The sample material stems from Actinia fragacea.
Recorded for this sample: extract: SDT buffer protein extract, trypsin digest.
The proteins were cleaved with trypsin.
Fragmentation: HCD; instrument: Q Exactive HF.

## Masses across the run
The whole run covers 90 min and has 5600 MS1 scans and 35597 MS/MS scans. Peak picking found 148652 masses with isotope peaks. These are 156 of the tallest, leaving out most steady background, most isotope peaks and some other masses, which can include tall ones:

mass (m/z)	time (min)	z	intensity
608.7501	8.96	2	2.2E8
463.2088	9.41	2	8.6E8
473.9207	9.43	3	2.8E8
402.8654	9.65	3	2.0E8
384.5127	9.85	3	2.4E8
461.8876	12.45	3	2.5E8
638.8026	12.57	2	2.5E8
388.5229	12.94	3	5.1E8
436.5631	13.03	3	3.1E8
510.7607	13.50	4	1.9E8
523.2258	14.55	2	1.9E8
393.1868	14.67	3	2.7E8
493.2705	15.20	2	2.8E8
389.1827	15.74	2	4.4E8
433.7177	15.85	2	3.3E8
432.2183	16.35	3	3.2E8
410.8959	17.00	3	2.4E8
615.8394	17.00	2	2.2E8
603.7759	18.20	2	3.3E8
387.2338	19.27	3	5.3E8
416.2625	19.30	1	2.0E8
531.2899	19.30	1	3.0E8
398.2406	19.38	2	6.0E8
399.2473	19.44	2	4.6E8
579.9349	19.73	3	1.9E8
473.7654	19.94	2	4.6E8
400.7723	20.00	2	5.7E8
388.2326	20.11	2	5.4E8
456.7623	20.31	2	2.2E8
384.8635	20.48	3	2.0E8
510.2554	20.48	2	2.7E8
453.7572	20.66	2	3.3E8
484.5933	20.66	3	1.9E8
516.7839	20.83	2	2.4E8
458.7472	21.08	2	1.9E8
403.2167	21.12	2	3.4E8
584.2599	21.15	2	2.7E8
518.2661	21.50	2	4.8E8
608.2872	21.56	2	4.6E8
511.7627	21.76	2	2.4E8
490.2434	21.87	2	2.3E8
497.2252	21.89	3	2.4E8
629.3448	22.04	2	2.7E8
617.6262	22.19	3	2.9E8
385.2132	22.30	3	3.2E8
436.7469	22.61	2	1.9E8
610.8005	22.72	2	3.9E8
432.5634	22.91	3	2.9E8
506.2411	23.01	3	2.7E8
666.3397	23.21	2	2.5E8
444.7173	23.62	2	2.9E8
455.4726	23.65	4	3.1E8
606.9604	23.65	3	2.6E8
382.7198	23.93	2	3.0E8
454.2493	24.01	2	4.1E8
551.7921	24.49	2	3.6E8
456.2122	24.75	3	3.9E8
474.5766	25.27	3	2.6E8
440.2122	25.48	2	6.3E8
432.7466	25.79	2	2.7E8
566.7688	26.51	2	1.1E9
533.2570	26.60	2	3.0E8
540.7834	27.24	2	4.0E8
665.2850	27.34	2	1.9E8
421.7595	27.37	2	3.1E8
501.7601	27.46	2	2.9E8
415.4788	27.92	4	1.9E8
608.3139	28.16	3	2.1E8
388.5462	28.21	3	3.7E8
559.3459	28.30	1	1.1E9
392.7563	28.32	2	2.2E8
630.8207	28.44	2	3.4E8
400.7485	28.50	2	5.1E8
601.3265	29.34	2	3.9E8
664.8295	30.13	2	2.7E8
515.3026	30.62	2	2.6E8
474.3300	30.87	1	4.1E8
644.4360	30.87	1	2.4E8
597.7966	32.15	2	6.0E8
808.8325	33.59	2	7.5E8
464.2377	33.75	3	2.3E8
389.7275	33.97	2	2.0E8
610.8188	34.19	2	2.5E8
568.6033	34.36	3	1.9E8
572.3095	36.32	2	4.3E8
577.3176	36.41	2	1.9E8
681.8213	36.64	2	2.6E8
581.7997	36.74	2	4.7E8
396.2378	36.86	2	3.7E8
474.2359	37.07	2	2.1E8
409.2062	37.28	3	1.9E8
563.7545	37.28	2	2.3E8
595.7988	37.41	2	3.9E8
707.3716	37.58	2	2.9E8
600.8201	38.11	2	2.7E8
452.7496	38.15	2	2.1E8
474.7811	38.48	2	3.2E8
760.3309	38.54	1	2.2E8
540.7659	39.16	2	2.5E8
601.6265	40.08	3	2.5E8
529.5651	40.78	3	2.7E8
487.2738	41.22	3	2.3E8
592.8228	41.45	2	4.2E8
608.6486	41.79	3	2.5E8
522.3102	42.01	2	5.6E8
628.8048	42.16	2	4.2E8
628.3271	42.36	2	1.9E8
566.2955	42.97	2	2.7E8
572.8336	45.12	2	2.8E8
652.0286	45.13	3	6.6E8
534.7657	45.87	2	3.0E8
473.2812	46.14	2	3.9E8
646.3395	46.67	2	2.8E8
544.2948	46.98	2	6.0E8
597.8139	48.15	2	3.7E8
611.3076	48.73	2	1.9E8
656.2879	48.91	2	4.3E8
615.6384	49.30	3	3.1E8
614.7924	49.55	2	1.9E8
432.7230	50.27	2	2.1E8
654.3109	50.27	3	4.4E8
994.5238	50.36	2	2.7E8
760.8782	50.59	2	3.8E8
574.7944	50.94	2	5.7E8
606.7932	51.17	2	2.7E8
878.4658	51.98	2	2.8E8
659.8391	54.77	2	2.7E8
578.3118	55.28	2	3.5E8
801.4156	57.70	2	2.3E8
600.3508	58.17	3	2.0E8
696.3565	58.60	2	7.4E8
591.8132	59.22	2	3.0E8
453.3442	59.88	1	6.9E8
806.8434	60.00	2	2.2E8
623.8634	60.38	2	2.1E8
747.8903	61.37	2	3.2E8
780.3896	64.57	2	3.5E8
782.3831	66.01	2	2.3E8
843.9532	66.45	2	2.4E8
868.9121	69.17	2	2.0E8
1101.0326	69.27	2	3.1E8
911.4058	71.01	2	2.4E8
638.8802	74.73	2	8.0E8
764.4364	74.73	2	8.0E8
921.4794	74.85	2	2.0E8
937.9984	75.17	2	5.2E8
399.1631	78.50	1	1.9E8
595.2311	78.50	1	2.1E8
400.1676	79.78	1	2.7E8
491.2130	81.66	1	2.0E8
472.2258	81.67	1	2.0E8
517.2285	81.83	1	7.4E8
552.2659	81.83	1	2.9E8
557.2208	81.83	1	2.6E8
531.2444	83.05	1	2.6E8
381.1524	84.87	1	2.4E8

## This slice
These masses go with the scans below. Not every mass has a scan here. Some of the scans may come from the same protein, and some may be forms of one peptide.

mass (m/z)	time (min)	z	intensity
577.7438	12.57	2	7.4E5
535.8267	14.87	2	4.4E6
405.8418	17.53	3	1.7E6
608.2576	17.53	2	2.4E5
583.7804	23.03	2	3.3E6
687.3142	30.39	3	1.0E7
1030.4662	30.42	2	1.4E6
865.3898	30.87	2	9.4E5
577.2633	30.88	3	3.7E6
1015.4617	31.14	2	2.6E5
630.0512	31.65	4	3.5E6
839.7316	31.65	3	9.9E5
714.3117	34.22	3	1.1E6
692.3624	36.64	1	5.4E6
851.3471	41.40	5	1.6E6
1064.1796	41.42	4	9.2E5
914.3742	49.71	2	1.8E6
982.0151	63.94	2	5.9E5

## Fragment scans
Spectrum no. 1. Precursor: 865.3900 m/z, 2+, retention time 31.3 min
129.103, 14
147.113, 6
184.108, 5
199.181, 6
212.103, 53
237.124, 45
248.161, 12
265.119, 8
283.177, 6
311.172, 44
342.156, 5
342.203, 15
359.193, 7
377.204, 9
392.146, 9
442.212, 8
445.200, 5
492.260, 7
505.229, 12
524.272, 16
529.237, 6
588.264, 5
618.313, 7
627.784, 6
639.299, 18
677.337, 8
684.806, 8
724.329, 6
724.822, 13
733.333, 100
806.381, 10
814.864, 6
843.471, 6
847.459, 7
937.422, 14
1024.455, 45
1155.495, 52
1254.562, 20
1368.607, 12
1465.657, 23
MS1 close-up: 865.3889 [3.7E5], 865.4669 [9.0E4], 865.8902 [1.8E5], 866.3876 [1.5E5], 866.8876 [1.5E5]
Call: TYPNVMSMENAGC[+57.0215]KK (near certain, 99%)
Protein: Neurogenic locus notch homolog protein 1-like isoform X1 (LOC116305499, A0A6P8IW82, Actinia tenebrosa)
Identified fragments:
ion	m/z
y1-H2O	129.103
y1	147.113
int. PN-CO	184.108
int. PN	212.103
a2	237.124
b2	265.119
int. PNV	311.172
int. PNVM	442.212
y4	492.260
y11 2+	627.784
y6	677.337
y12 2+	684.806
y13-H2O 2+	724.329
y13-NH3 2+	724.822
y13 2+	733.333
y7	806.381
y14 2+	814.864
y8	937.422
y9	1024.455
y10	1155.495
y11	1254.562
y12	1368.607
y13	1465.657

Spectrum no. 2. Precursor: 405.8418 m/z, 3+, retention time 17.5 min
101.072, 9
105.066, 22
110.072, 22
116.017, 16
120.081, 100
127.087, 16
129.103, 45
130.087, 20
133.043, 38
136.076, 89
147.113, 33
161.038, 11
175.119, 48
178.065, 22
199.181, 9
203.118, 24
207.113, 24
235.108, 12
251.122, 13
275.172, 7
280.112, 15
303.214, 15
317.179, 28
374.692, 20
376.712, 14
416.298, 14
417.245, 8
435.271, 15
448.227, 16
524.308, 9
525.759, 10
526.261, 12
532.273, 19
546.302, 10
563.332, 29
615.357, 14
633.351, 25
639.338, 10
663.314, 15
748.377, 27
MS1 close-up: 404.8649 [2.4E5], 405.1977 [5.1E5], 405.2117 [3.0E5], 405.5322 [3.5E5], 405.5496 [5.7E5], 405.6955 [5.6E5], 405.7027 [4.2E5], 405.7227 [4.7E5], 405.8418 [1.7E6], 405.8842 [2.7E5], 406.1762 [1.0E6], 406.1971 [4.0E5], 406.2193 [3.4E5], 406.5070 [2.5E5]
Call: C[+57.0215]C[+57.0215]FDGC[+57.0215]IKR (near certain, 99%)
Protein: Neurogenic locus notch homolog protein 1-like isoform X1 (LOC116305499, A0A6P8IW82, Actinia tenebrosa)
Identified fragments:
ion	m/z
imm. F	120.081
a1	133.043
y1	175.119
y2	303.214
y5 2+	317.179
y6 2+	374.692
y3	416.298
y7 2+	448.227
y5	633.351
y6	748.377

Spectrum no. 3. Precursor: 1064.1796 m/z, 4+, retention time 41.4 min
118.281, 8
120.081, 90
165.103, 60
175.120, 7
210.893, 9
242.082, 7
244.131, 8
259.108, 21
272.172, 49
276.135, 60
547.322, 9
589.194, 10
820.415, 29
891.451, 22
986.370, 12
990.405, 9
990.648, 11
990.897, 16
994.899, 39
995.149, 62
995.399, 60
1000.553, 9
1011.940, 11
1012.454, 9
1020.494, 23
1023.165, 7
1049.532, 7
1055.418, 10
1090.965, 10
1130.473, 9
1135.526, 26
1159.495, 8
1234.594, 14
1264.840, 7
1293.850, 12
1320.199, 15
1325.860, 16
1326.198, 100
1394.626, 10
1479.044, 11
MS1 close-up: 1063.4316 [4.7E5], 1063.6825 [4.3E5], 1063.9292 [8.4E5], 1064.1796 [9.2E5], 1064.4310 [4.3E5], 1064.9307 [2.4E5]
Call: FQPSC[+57.0215]EDSGKYESMQ[+0.9840]C[+57.0215]HGSTGHC[+57.0215]WC[+57.0215]VDEAGSELTGTR isolated at M+2 (toss-up, 50%) / FQPSC[+57.0215]EDSGKYESMQC[+57.0215]HGSTGHC[+57.0215]WC[+57.0215]VDEAGSELTGTR isolated at M+3 (long shot, 35%)
A deamidated peptide is hard to tell from a heavier isotope of the unmodified one.
Protein: Neurogenic locus notch homolog protein 1-like isoform X1 (LOC116305499, A0A6P8IW82, Actinia tenebrosa)
Identified fragments, assuming the first:
ion	m/z
imm. F	120.081
y1	175.120
b2-NH3	259.108
b2	276.135
y5	547.322
int. PSC[+57.0215]ED	589.194
y8	820.415
y9	891.451
y35 4+	994.899
y35 4+ isotope	995.149
y35 4+ 2nd isotope	995.399
y10	1020.494
y11	1135.526
y12	1234.594
y33 3+	1264.840
y34 3+	1293.850
b35 3+	1326.198
y13	1394.626

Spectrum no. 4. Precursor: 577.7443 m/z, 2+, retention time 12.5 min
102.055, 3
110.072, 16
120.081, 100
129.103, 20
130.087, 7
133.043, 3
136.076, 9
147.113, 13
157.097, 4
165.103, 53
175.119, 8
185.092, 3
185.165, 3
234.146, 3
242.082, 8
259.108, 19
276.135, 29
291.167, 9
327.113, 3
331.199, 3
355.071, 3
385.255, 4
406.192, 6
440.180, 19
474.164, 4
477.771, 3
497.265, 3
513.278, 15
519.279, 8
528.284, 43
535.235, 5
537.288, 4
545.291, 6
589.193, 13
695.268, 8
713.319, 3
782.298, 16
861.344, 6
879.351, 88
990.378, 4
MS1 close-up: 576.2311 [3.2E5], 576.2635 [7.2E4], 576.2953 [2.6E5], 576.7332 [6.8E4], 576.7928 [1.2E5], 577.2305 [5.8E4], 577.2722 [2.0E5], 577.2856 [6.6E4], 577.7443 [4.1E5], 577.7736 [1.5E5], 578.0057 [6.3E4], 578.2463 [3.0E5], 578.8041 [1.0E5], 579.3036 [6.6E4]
Call: FQPSC[+57.0215]EDSGK (near certain, 99%)
Protein: Neurogenic locus notch homolog protein 1-like isoform X1 (LOC116305499, A0A6P8IW82, Actinia tenebrosa)
Identified fragments:
ion	m/z
imm. E	102.055
imm. F	120.081
y1-H2O	129.103
y1-NH3	130.087
imm. C(cam)	133.043
y1	147.113
int. PS-CO	157.097
int. PS	185.092
b2-NH3	259.108
b2	276.135
y3	291.167
y4	406.192
y8 2+	440.180
int. PSC[+57.0215]E	474.164
y5	535.235
int. PSC[+57.0215]ED	589.193
y6	695.268
y7	782.298
y8-H2O	861.344
y8	879.351

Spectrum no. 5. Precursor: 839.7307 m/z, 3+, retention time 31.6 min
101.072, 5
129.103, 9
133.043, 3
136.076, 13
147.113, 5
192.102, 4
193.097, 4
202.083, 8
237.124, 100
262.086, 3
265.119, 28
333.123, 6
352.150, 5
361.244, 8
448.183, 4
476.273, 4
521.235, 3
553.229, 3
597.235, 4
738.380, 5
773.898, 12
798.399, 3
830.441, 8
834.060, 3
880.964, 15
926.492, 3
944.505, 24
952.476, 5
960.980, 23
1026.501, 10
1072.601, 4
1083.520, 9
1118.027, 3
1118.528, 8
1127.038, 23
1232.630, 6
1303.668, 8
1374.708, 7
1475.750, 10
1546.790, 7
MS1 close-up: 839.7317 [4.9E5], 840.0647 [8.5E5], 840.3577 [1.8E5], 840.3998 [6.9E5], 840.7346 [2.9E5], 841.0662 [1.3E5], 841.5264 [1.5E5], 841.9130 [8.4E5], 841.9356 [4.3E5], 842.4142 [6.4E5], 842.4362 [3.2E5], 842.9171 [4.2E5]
Call: TYGNMC[+57.0215]TLTTAAC[+57.0215]KPENKDTLK (very likely, 90%)
Protein: Neurogenic locus notch homolog protein 1-like isoform X1 (LOC116305499, A0A6P8IW82, Actinia tenebrosa)
Identified fragments:
ion	m/z
y1-H2O	129.103
imm. C(cam)	133.043
imm. Y	136.076
y1	147.113
a2	237.124
int. C[+57.0215]T	262.086
b2	265.119
y3	361.244
y4	476.273
y13 2+	738.380
precursor-NH3 3+	834.060
y8-H2O	926.492
y8	944.505
y9	1072.601
y20-H2O 2+	1118.027
y20-NH3 2+	1118.528
y20 2+	1127.038
y10	1232.630
y11	1303.668
y12	1374.708
y13	1475.750

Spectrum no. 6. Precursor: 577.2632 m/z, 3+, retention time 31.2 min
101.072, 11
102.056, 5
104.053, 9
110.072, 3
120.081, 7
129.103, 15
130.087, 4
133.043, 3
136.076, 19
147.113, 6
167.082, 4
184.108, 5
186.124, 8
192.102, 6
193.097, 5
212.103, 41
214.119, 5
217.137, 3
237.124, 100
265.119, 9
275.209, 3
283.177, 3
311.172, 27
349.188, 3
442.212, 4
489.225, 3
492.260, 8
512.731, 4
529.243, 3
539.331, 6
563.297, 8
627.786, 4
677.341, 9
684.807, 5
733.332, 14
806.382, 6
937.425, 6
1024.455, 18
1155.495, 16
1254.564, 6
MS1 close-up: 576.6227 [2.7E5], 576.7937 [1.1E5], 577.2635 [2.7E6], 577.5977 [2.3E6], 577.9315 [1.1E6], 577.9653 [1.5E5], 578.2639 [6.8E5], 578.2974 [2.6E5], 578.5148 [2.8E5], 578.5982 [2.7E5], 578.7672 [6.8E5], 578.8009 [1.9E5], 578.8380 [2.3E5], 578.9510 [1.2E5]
Same neutral mass as scan 1, in a different charge state and at about the same time. Shared peaks include that scan's y7, y8, y9, y10, y11, y11 2+, y12 2+ and y13 2+.
Call: TYPNVMSMENAGC[+57.0215]KK (near certain, 99%)
Protein: Neurogenic locus notch homolog protein 1-like isoform X1 (LOC116305499, A0A6P8IW82, Actinia tenebrosa)
Identified fragments:
ion	m/z
imm. E	102.056
imm. M	104.053
y1-H2O	129.103
y1-NH3	130.087
imm. C(cam)	133.043
imm. Y	136.076
y1	147.113
int. PN-CO	184.108
int. NV-CO	186.124
int. PN	212.103
int. NV	214.119
a2	237.124
b2	265.119
y2	275.209
int. PNV	311.172
int. PNVM	442.212
y13 3+	489.225
y4	492.260
y9 2+	512.731
int. PNVMS	529.243
y5	563.297
y11 2+	627.786
y6	677.341
y12 2+	684.807
y13 2+	733.332
y7	806.382
y8	937.425
y9	1024.455
y10	1155.495
y11	1254.564

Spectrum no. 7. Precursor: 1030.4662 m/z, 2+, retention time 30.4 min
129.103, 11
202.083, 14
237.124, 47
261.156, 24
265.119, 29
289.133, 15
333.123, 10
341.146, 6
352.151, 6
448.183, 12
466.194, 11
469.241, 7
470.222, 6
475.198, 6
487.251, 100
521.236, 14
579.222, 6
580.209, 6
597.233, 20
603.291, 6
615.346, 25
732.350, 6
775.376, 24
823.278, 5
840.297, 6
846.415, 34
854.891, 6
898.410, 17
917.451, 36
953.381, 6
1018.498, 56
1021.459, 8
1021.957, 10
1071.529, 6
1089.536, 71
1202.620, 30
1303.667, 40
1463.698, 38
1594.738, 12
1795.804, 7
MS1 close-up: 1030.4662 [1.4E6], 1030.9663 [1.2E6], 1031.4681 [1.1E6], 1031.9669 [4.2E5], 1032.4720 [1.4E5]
Against scan 5, this peptide measures about 457.25 Da lighter. The peaks in common include that scan's b2. Moved by the same mass: that scan's y8 to 487.251 (y4 here), y9 to 615.346 (y5 here), y10 to 775.376 (y6 here), y11 to 846.415 (y7 here), y12 to 917.451 (y8 here).
Call: TYGNMC[+57.0215]TLTTAAC[+57.0215]KPENK (very likely, 90%)
Protein: Neurogenic locus notch homolog protein 1-like isoform X1 (LOC116305499, A0A6P8IW82, Actinia tenebrosa)
Identified fragments:
ion	m/z
y1-H2O	129.103
a2	237.124
y2	261.156
b2	265.119
int. C[+57.0215]K	289.133
int. PEN	341.146
y4-H2O	469.241
y4-NH3	470.222
y4	487.251
y5	615.346
y6	775.376
y7	846.415
y16 2+	898.410
y8	917.451
y9	1018.498
precursor-H2O 2+	1021.459
precursor-NH3 2+	1021.957
y16	1795.804

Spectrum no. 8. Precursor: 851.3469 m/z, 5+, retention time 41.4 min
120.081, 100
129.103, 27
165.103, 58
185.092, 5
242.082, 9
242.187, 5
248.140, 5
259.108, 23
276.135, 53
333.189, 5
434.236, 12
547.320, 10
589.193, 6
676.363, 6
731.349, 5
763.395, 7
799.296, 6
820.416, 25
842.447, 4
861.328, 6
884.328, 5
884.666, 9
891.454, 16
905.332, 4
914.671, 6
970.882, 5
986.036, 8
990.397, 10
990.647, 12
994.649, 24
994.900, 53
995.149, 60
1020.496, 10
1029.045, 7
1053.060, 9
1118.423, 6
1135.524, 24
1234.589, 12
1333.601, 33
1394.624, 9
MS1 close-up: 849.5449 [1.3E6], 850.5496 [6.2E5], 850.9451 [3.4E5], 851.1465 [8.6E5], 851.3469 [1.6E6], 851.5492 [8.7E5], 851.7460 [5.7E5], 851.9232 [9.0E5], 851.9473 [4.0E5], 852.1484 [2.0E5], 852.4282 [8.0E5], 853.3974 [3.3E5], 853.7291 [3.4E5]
Call: FQPSC[+57.0215]EDSGKYESMQC[+57.0215]HGSTGHC[+57.0215]WC[+57.0215]VDEAGSELTGTR isolated at M+2 (likely, 80%) / FQPSC[+57.0215]EDSGKYESMQ[+0.9840]C[+57.0215]HGSTGHC[+57.0215]WC[+57.0215]VDEAGSELTGTR isolated at M+1 (long shot, 10%)
A deamidated peptide is hard to tell from a heavier isotope of the unmodified one.
Protein: Neurogenic locus notch homolog protein 1-like isoform X1 (LOC116305499, A0A6P8IW82, Actinia tenebrosa)
Identified fragments, assuming the first:
ion	m/z
imm. F	120.081
int. PS	185.092
a2	248.140
b2-NH3	259.108
b2	276.135
y3	333.189
y4	434.236
y5	547.320
int. PSC[+57.0215]ED	589.193
y6	676.363
y7	763.395
y8	820.416
y9	891.454
y10	1020.496
y11	1135.524
y12	1234.589
y13	1394.624

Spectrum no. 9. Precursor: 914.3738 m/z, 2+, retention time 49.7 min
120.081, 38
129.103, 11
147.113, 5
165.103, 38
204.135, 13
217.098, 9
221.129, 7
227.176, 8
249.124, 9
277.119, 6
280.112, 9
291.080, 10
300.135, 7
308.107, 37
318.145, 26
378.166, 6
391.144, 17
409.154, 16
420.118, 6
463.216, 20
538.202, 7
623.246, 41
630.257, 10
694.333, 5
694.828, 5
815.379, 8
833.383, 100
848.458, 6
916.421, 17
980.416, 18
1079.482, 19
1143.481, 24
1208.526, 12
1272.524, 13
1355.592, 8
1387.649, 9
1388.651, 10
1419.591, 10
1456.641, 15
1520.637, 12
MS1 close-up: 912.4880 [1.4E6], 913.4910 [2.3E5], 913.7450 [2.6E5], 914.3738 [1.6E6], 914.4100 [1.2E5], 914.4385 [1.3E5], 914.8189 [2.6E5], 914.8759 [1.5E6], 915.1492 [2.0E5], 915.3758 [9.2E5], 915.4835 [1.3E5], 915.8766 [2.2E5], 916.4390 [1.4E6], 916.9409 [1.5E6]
Call: FC[+57.0215]TFEYM[+15.9949]PIC[+57.0215]GSDGK (near certain, 99%)
Protein: Neurogenic locus notch homolog protein 1-like isoform X1 (LOC116305499, A0A6P8IW82, Actinia tenebrosa)
Identified fragments:
ion	m/z
imm. F	120.081
y1-H2O	129.103
y1	147.113
y2	204.135
int. TF-CO	221.129
int. TF	249.124
int. FE	277.119
a2	280.112
b2	308.107
int. TFE	378.166
b3-H2O	391.144
b3	409.154
int. C[+57.0215]GSD	420.118
y5	463.216
y6	623.246
int. PIC[+57.0215]GSD	630.257
y8-H2O	815.379
y8	833.383
y9-CH4SO	916.421
y9	980.416
y10-CH4SO	1079.482
y10	1143.481
y11-CH4SO	1208.526
y11	1272.524
y12-CH4SO	1355.592
y12	1419.591
y13-CH4SO	1456.641
y13	1520.637

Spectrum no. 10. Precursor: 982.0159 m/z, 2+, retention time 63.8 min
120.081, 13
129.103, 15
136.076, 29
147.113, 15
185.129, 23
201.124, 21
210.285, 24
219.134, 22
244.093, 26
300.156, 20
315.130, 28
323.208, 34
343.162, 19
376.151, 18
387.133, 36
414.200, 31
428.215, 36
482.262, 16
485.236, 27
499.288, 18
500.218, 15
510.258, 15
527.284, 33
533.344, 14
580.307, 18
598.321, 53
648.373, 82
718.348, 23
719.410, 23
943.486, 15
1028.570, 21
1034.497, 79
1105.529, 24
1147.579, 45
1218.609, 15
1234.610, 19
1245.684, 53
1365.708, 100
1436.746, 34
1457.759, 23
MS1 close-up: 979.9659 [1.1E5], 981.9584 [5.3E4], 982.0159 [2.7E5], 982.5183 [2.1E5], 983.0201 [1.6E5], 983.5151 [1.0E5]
Call: LADQVAPPKPIDPC[+57.0215]EISL (very likely, 90%)
Protein: Neurogenic locus notch homolog protein 1-like isoform X1 (LOC116305499, A0A6P8IW82, Actinia tenebrosa)
Identified fragments:
ion	m/z
b2	185.129
y2-H2O	201.124
y2	219.134
b3	300.156
int. ADQ	315.130
int. PPK	323.208
int. DQV	343.162
int. PC[+57.0215]E	387.133
int. ADQV	414.200
b4	428.215
a5	499.288
int. PC[+57.0215]EI	500.218
b5-NH3	510.258
b5	527.284
int. PPKPI	533.344
b6-H2O	580.307
b6	598.321
int. PPKPID	648.373
y6	718.348
b12	1245.684
y12	1365.708
y13	1436.746

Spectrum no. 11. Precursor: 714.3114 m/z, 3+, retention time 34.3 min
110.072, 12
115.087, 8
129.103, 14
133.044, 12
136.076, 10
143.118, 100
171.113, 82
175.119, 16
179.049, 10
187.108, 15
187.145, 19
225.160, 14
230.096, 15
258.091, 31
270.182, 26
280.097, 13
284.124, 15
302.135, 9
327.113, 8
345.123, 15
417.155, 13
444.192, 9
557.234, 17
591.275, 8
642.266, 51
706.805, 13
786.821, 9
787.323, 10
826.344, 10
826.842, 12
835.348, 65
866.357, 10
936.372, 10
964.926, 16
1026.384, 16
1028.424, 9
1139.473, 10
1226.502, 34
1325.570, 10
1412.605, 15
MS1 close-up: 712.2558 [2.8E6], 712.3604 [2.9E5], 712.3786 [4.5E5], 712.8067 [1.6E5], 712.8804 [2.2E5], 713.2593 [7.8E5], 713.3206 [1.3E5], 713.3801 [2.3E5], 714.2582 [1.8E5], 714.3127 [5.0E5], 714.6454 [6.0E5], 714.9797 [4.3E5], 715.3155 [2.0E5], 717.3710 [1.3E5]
Call: GIVSDPC[+57.0215]SVSLC[+57.0215]SHPQHTC[+57.0215] (near certain, 99%)
Protein: Neurogenic locus notch homolog protein 1-like isoform X1 (LOC116305499, A0A6P8IW82, Actinia tenebrosa)
Identified fragments:
ion	m/z
imm. H	110.072
imm. C(cam)	133.044
a2	143.118
b2	171.113
y1	179.049
int. VS	187.108
int. PC[+57.0215]-CO	230.096
int. PC[+57.0215]	258.091
b3	270.182
y2	280.097
int. VSD-H2O	284.124
int. VSD	302.135
int. PC[+57.0215]S-H2O	327.113
int. PC[+57.0215]S	345.123
y3	417.155
int. PC[+57.0215]SV	444.192
y5	642.266
y12 2+	706.805
y13 2+	786.821
y13 2+ isotope	787.323
y14-H2O 2+	826.344
y14-NH3 2+	826.842
y14 2+	835.348
y7	866.357
y16 2+	936.372
y8	1026.384
y9	1139.473
y10	1226.502
y11	1325.570
y12	1412.605

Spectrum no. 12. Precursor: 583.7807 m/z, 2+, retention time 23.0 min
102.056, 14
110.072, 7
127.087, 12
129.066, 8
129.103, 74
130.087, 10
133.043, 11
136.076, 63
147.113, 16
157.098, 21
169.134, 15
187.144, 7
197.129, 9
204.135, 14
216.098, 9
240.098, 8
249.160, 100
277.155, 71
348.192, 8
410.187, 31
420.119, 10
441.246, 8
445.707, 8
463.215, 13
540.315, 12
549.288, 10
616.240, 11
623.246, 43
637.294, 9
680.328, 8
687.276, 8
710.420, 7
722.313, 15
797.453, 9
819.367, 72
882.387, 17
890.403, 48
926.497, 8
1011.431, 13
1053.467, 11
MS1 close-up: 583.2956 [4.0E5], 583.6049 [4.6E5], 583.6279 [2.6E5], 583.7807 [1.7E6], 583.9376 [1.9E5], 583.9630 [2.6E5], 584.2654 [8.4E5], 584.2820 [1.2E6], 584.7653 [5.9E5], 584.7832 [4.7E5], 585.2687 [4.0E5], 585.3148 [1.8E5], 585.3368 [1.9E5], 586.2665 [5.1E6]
Call: IYAPVC[+57.0215]GSDGK (near certain, 99%)
Protein: Neurogenic locus notch homolog protein 1-like isoform X1 (LOC116305499, A0A6P8IW82, Actinia tenebrosa)
Identified fragments:
ion	m/z
y1-H2O	129.103
y1-NH3	130.087
imm. C(cam)	133.043
imm. Y	136.076
y1	147.113
int. PV-CO	169.134
int. PV	197.129
y2	204.135
a2	249.160
b2	277.155
b3	348.192
y8 2+	410.187
int. C[+57.0215]GSD	420.119
y9 2+	445.707
y5	463.215
int. PVC[+57.0215]GSD	616.240
y6	623.246
y7	722.313
y8	819.367
y9	890.403
y10	1053.467

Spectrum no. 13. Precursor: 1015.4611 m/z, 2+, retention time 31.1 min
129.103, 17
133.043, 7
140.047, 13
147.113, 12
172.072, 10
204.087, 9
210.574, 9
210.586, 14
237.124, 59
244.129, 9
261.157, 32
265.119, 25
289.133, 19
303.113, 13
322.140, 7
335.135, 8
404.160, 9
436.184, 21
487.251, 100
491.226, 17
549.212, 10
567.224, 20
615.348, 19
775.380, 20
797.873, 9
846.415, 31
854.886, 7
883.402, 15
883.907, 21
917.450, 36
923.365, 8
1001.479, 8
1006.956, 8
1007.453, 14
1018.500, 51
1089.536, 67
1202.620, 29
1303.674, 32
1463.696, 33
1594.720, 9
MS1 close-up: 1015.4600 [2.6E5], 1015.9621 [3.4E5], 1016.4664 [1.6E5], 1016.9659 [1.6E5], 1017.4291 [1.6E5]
Call: TYGNM[+15.9949]C[+71.0371]TLAAAAC[+57.0215]KPENK (likely, 70%)
Protein: Neurogenic locus notch homolog protein 1-like isoform X1 (LOC116305499, A0A6P8IW82, Actinia tenebrosa), if the peptide is right
Identified fragments:
ion	m/z
y1-H2O	129.103
imm. C(cam)	133.043
y1	147.113
int. GN	172.072
a2	237.124
y2-NH3	244.129
y2	261.157
b2	265.119
int. C[+57.0215]K	289.133
int. AAC[+57.0215]	303.113
b3	322.140
int. YGN	335.135
b4	436.184
y4	487.251
y5	615.348
y6	775.380
y14 2+	797.873
y7	846.415
y15 2+	854.886
y16 2+	883.402
y16 2+ isotope	883.907
y8	917.450
precursor-NH3 2+	1006.956
precursor-NH3 2+ isotope	1007.453

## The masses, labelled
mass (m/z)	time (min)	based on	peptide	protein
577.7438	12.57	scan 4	FQPSC[+57.0215]EDSGK	Neurogenic locus notch homolog protein 1-like isoform X1 (A0A6P8IW82)
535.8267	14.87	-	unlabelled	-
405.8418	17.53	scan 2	C[+57.0215]C[+57.0215]FDGC[+57.0215]IKR	Neurogenic locus notch homolog protein 1-like isoform X1 (A0A6P8IW82)
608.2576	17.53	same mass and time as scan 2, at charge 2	C[+57.0215]C[+57.0215]FDGC[+57.0215]IKR	Neurogenic locus notch homolog protein 1-like isoform X1 (A0A6P8IW82)
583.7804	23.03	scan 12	IYAPVC[+57.0215]GSDGK	Neurogenic locus notch homolog protein 1-like isoform X1 (A0A6P8IW82)
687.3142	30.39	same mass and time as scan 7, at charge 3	TYGNMC[+57.0215]TLTTAAC[+57.0215]KPENK	Neurogenic locus notch homolog protein 1-like isoform X1 (A0A6P8IW82)
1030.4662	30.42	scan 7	TYGNMC[+57.0215]TLTTAAC[+57.0215]KPENK	Neurogenic locus notch homolog protein 1-like isoform X1 (A0A6P8IW82)
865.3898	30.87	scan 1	TYPNVMSMENAGC[+57.0215]KK	Neurogenic locus notch homolog protein 1-like isoform X1 (A0A6P8IW82)
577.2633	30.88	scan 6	TYPNVMSMENAGC[+57.0215]KK	Neurogenic locus notch homolog protein 1-like isoform X1 (A0A6P8IW82)
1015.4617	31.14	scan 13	TYGNM[+15.9949]C[+71.0371]TLAAAAC[+57.0215]KPENK (uncertain)	Neurogenic locus notch homolog protein 1-like isoform X1 (A0A6P8IW82), if the peptide is right
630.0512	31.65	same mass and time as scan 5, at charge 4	TYGNMC[+57.0215]TLTTAAC[+57.0215]KPENKDTLK	Neurogenic locus notch homolog protein 1-like isoform X1 (A0A6P8IW82)
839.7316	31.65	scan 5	TYGNMC[+57.0215]TLTTAAC[+57.0215]KPENKDTLK	Neurogenic locus notch homolog protein 1-like isoform X1 (A0A6P8IW82)
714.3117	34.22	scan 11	GIVSDPC[+57.0215]SVSLC[+57.0215]SHPQHTC[+57.0215]	Neurogenic locus notch homolog protein 1-like isoform X1 (A0A6P8IW82)
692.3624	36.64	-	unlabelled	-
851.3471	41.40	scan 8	FQPSC[+57.0215]EDSGKYESMQC[+57.0215]HGSTGHC[+57.0215]WC[+57.0215]VDEAGSELTGTR isolated at M+2 (uncertain)	Neurogenic locus notch homolog protein 1-like isoform X1 (A0A6P8IW82)
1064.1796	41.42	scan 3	FQPSC[+57.0215]EDSGKYESMQ[+0.9840]C[+57.0215]HGSTGHC[+57.0215]WC[+57.0215]VDEAGSELTGTR isolated at M+2 (uncertain)	Neurogenic locus notch homolog protein 1-like isoform X1 (A0A6P8IW82)
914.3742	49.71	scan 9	FC[+57.0215]TFEYM[+15.9949]PIC[+57.0215]GSDGK	Neurogenic locus notch homolog protein 1-like isoform X1 (A0A6P8IW82)
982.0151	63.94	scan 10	LADQVAPPKPIDPC[+57.0215]EISL	Neurogenic locus notch homolog protein 1-like isoform X1 (A0A6P8IW82)

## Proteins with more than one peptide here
- Scans 1, 2, 3, 4, 5, 6, 7, 8, 9, 10, 11 and 12: 10 peptides of Neurogenic locus notch homolog protein 1-like isoform X1 (LOC116305499, A0A6P8IW82, Actinia tenebrosa). These scans cover residues 1164-1200, 1240-1254, 1360-1378, 1524-1541, 1646-1656, 1736-1750, 1906-1927 and 2290-2298 of its 2347 residues. Scan 13 may belong here too.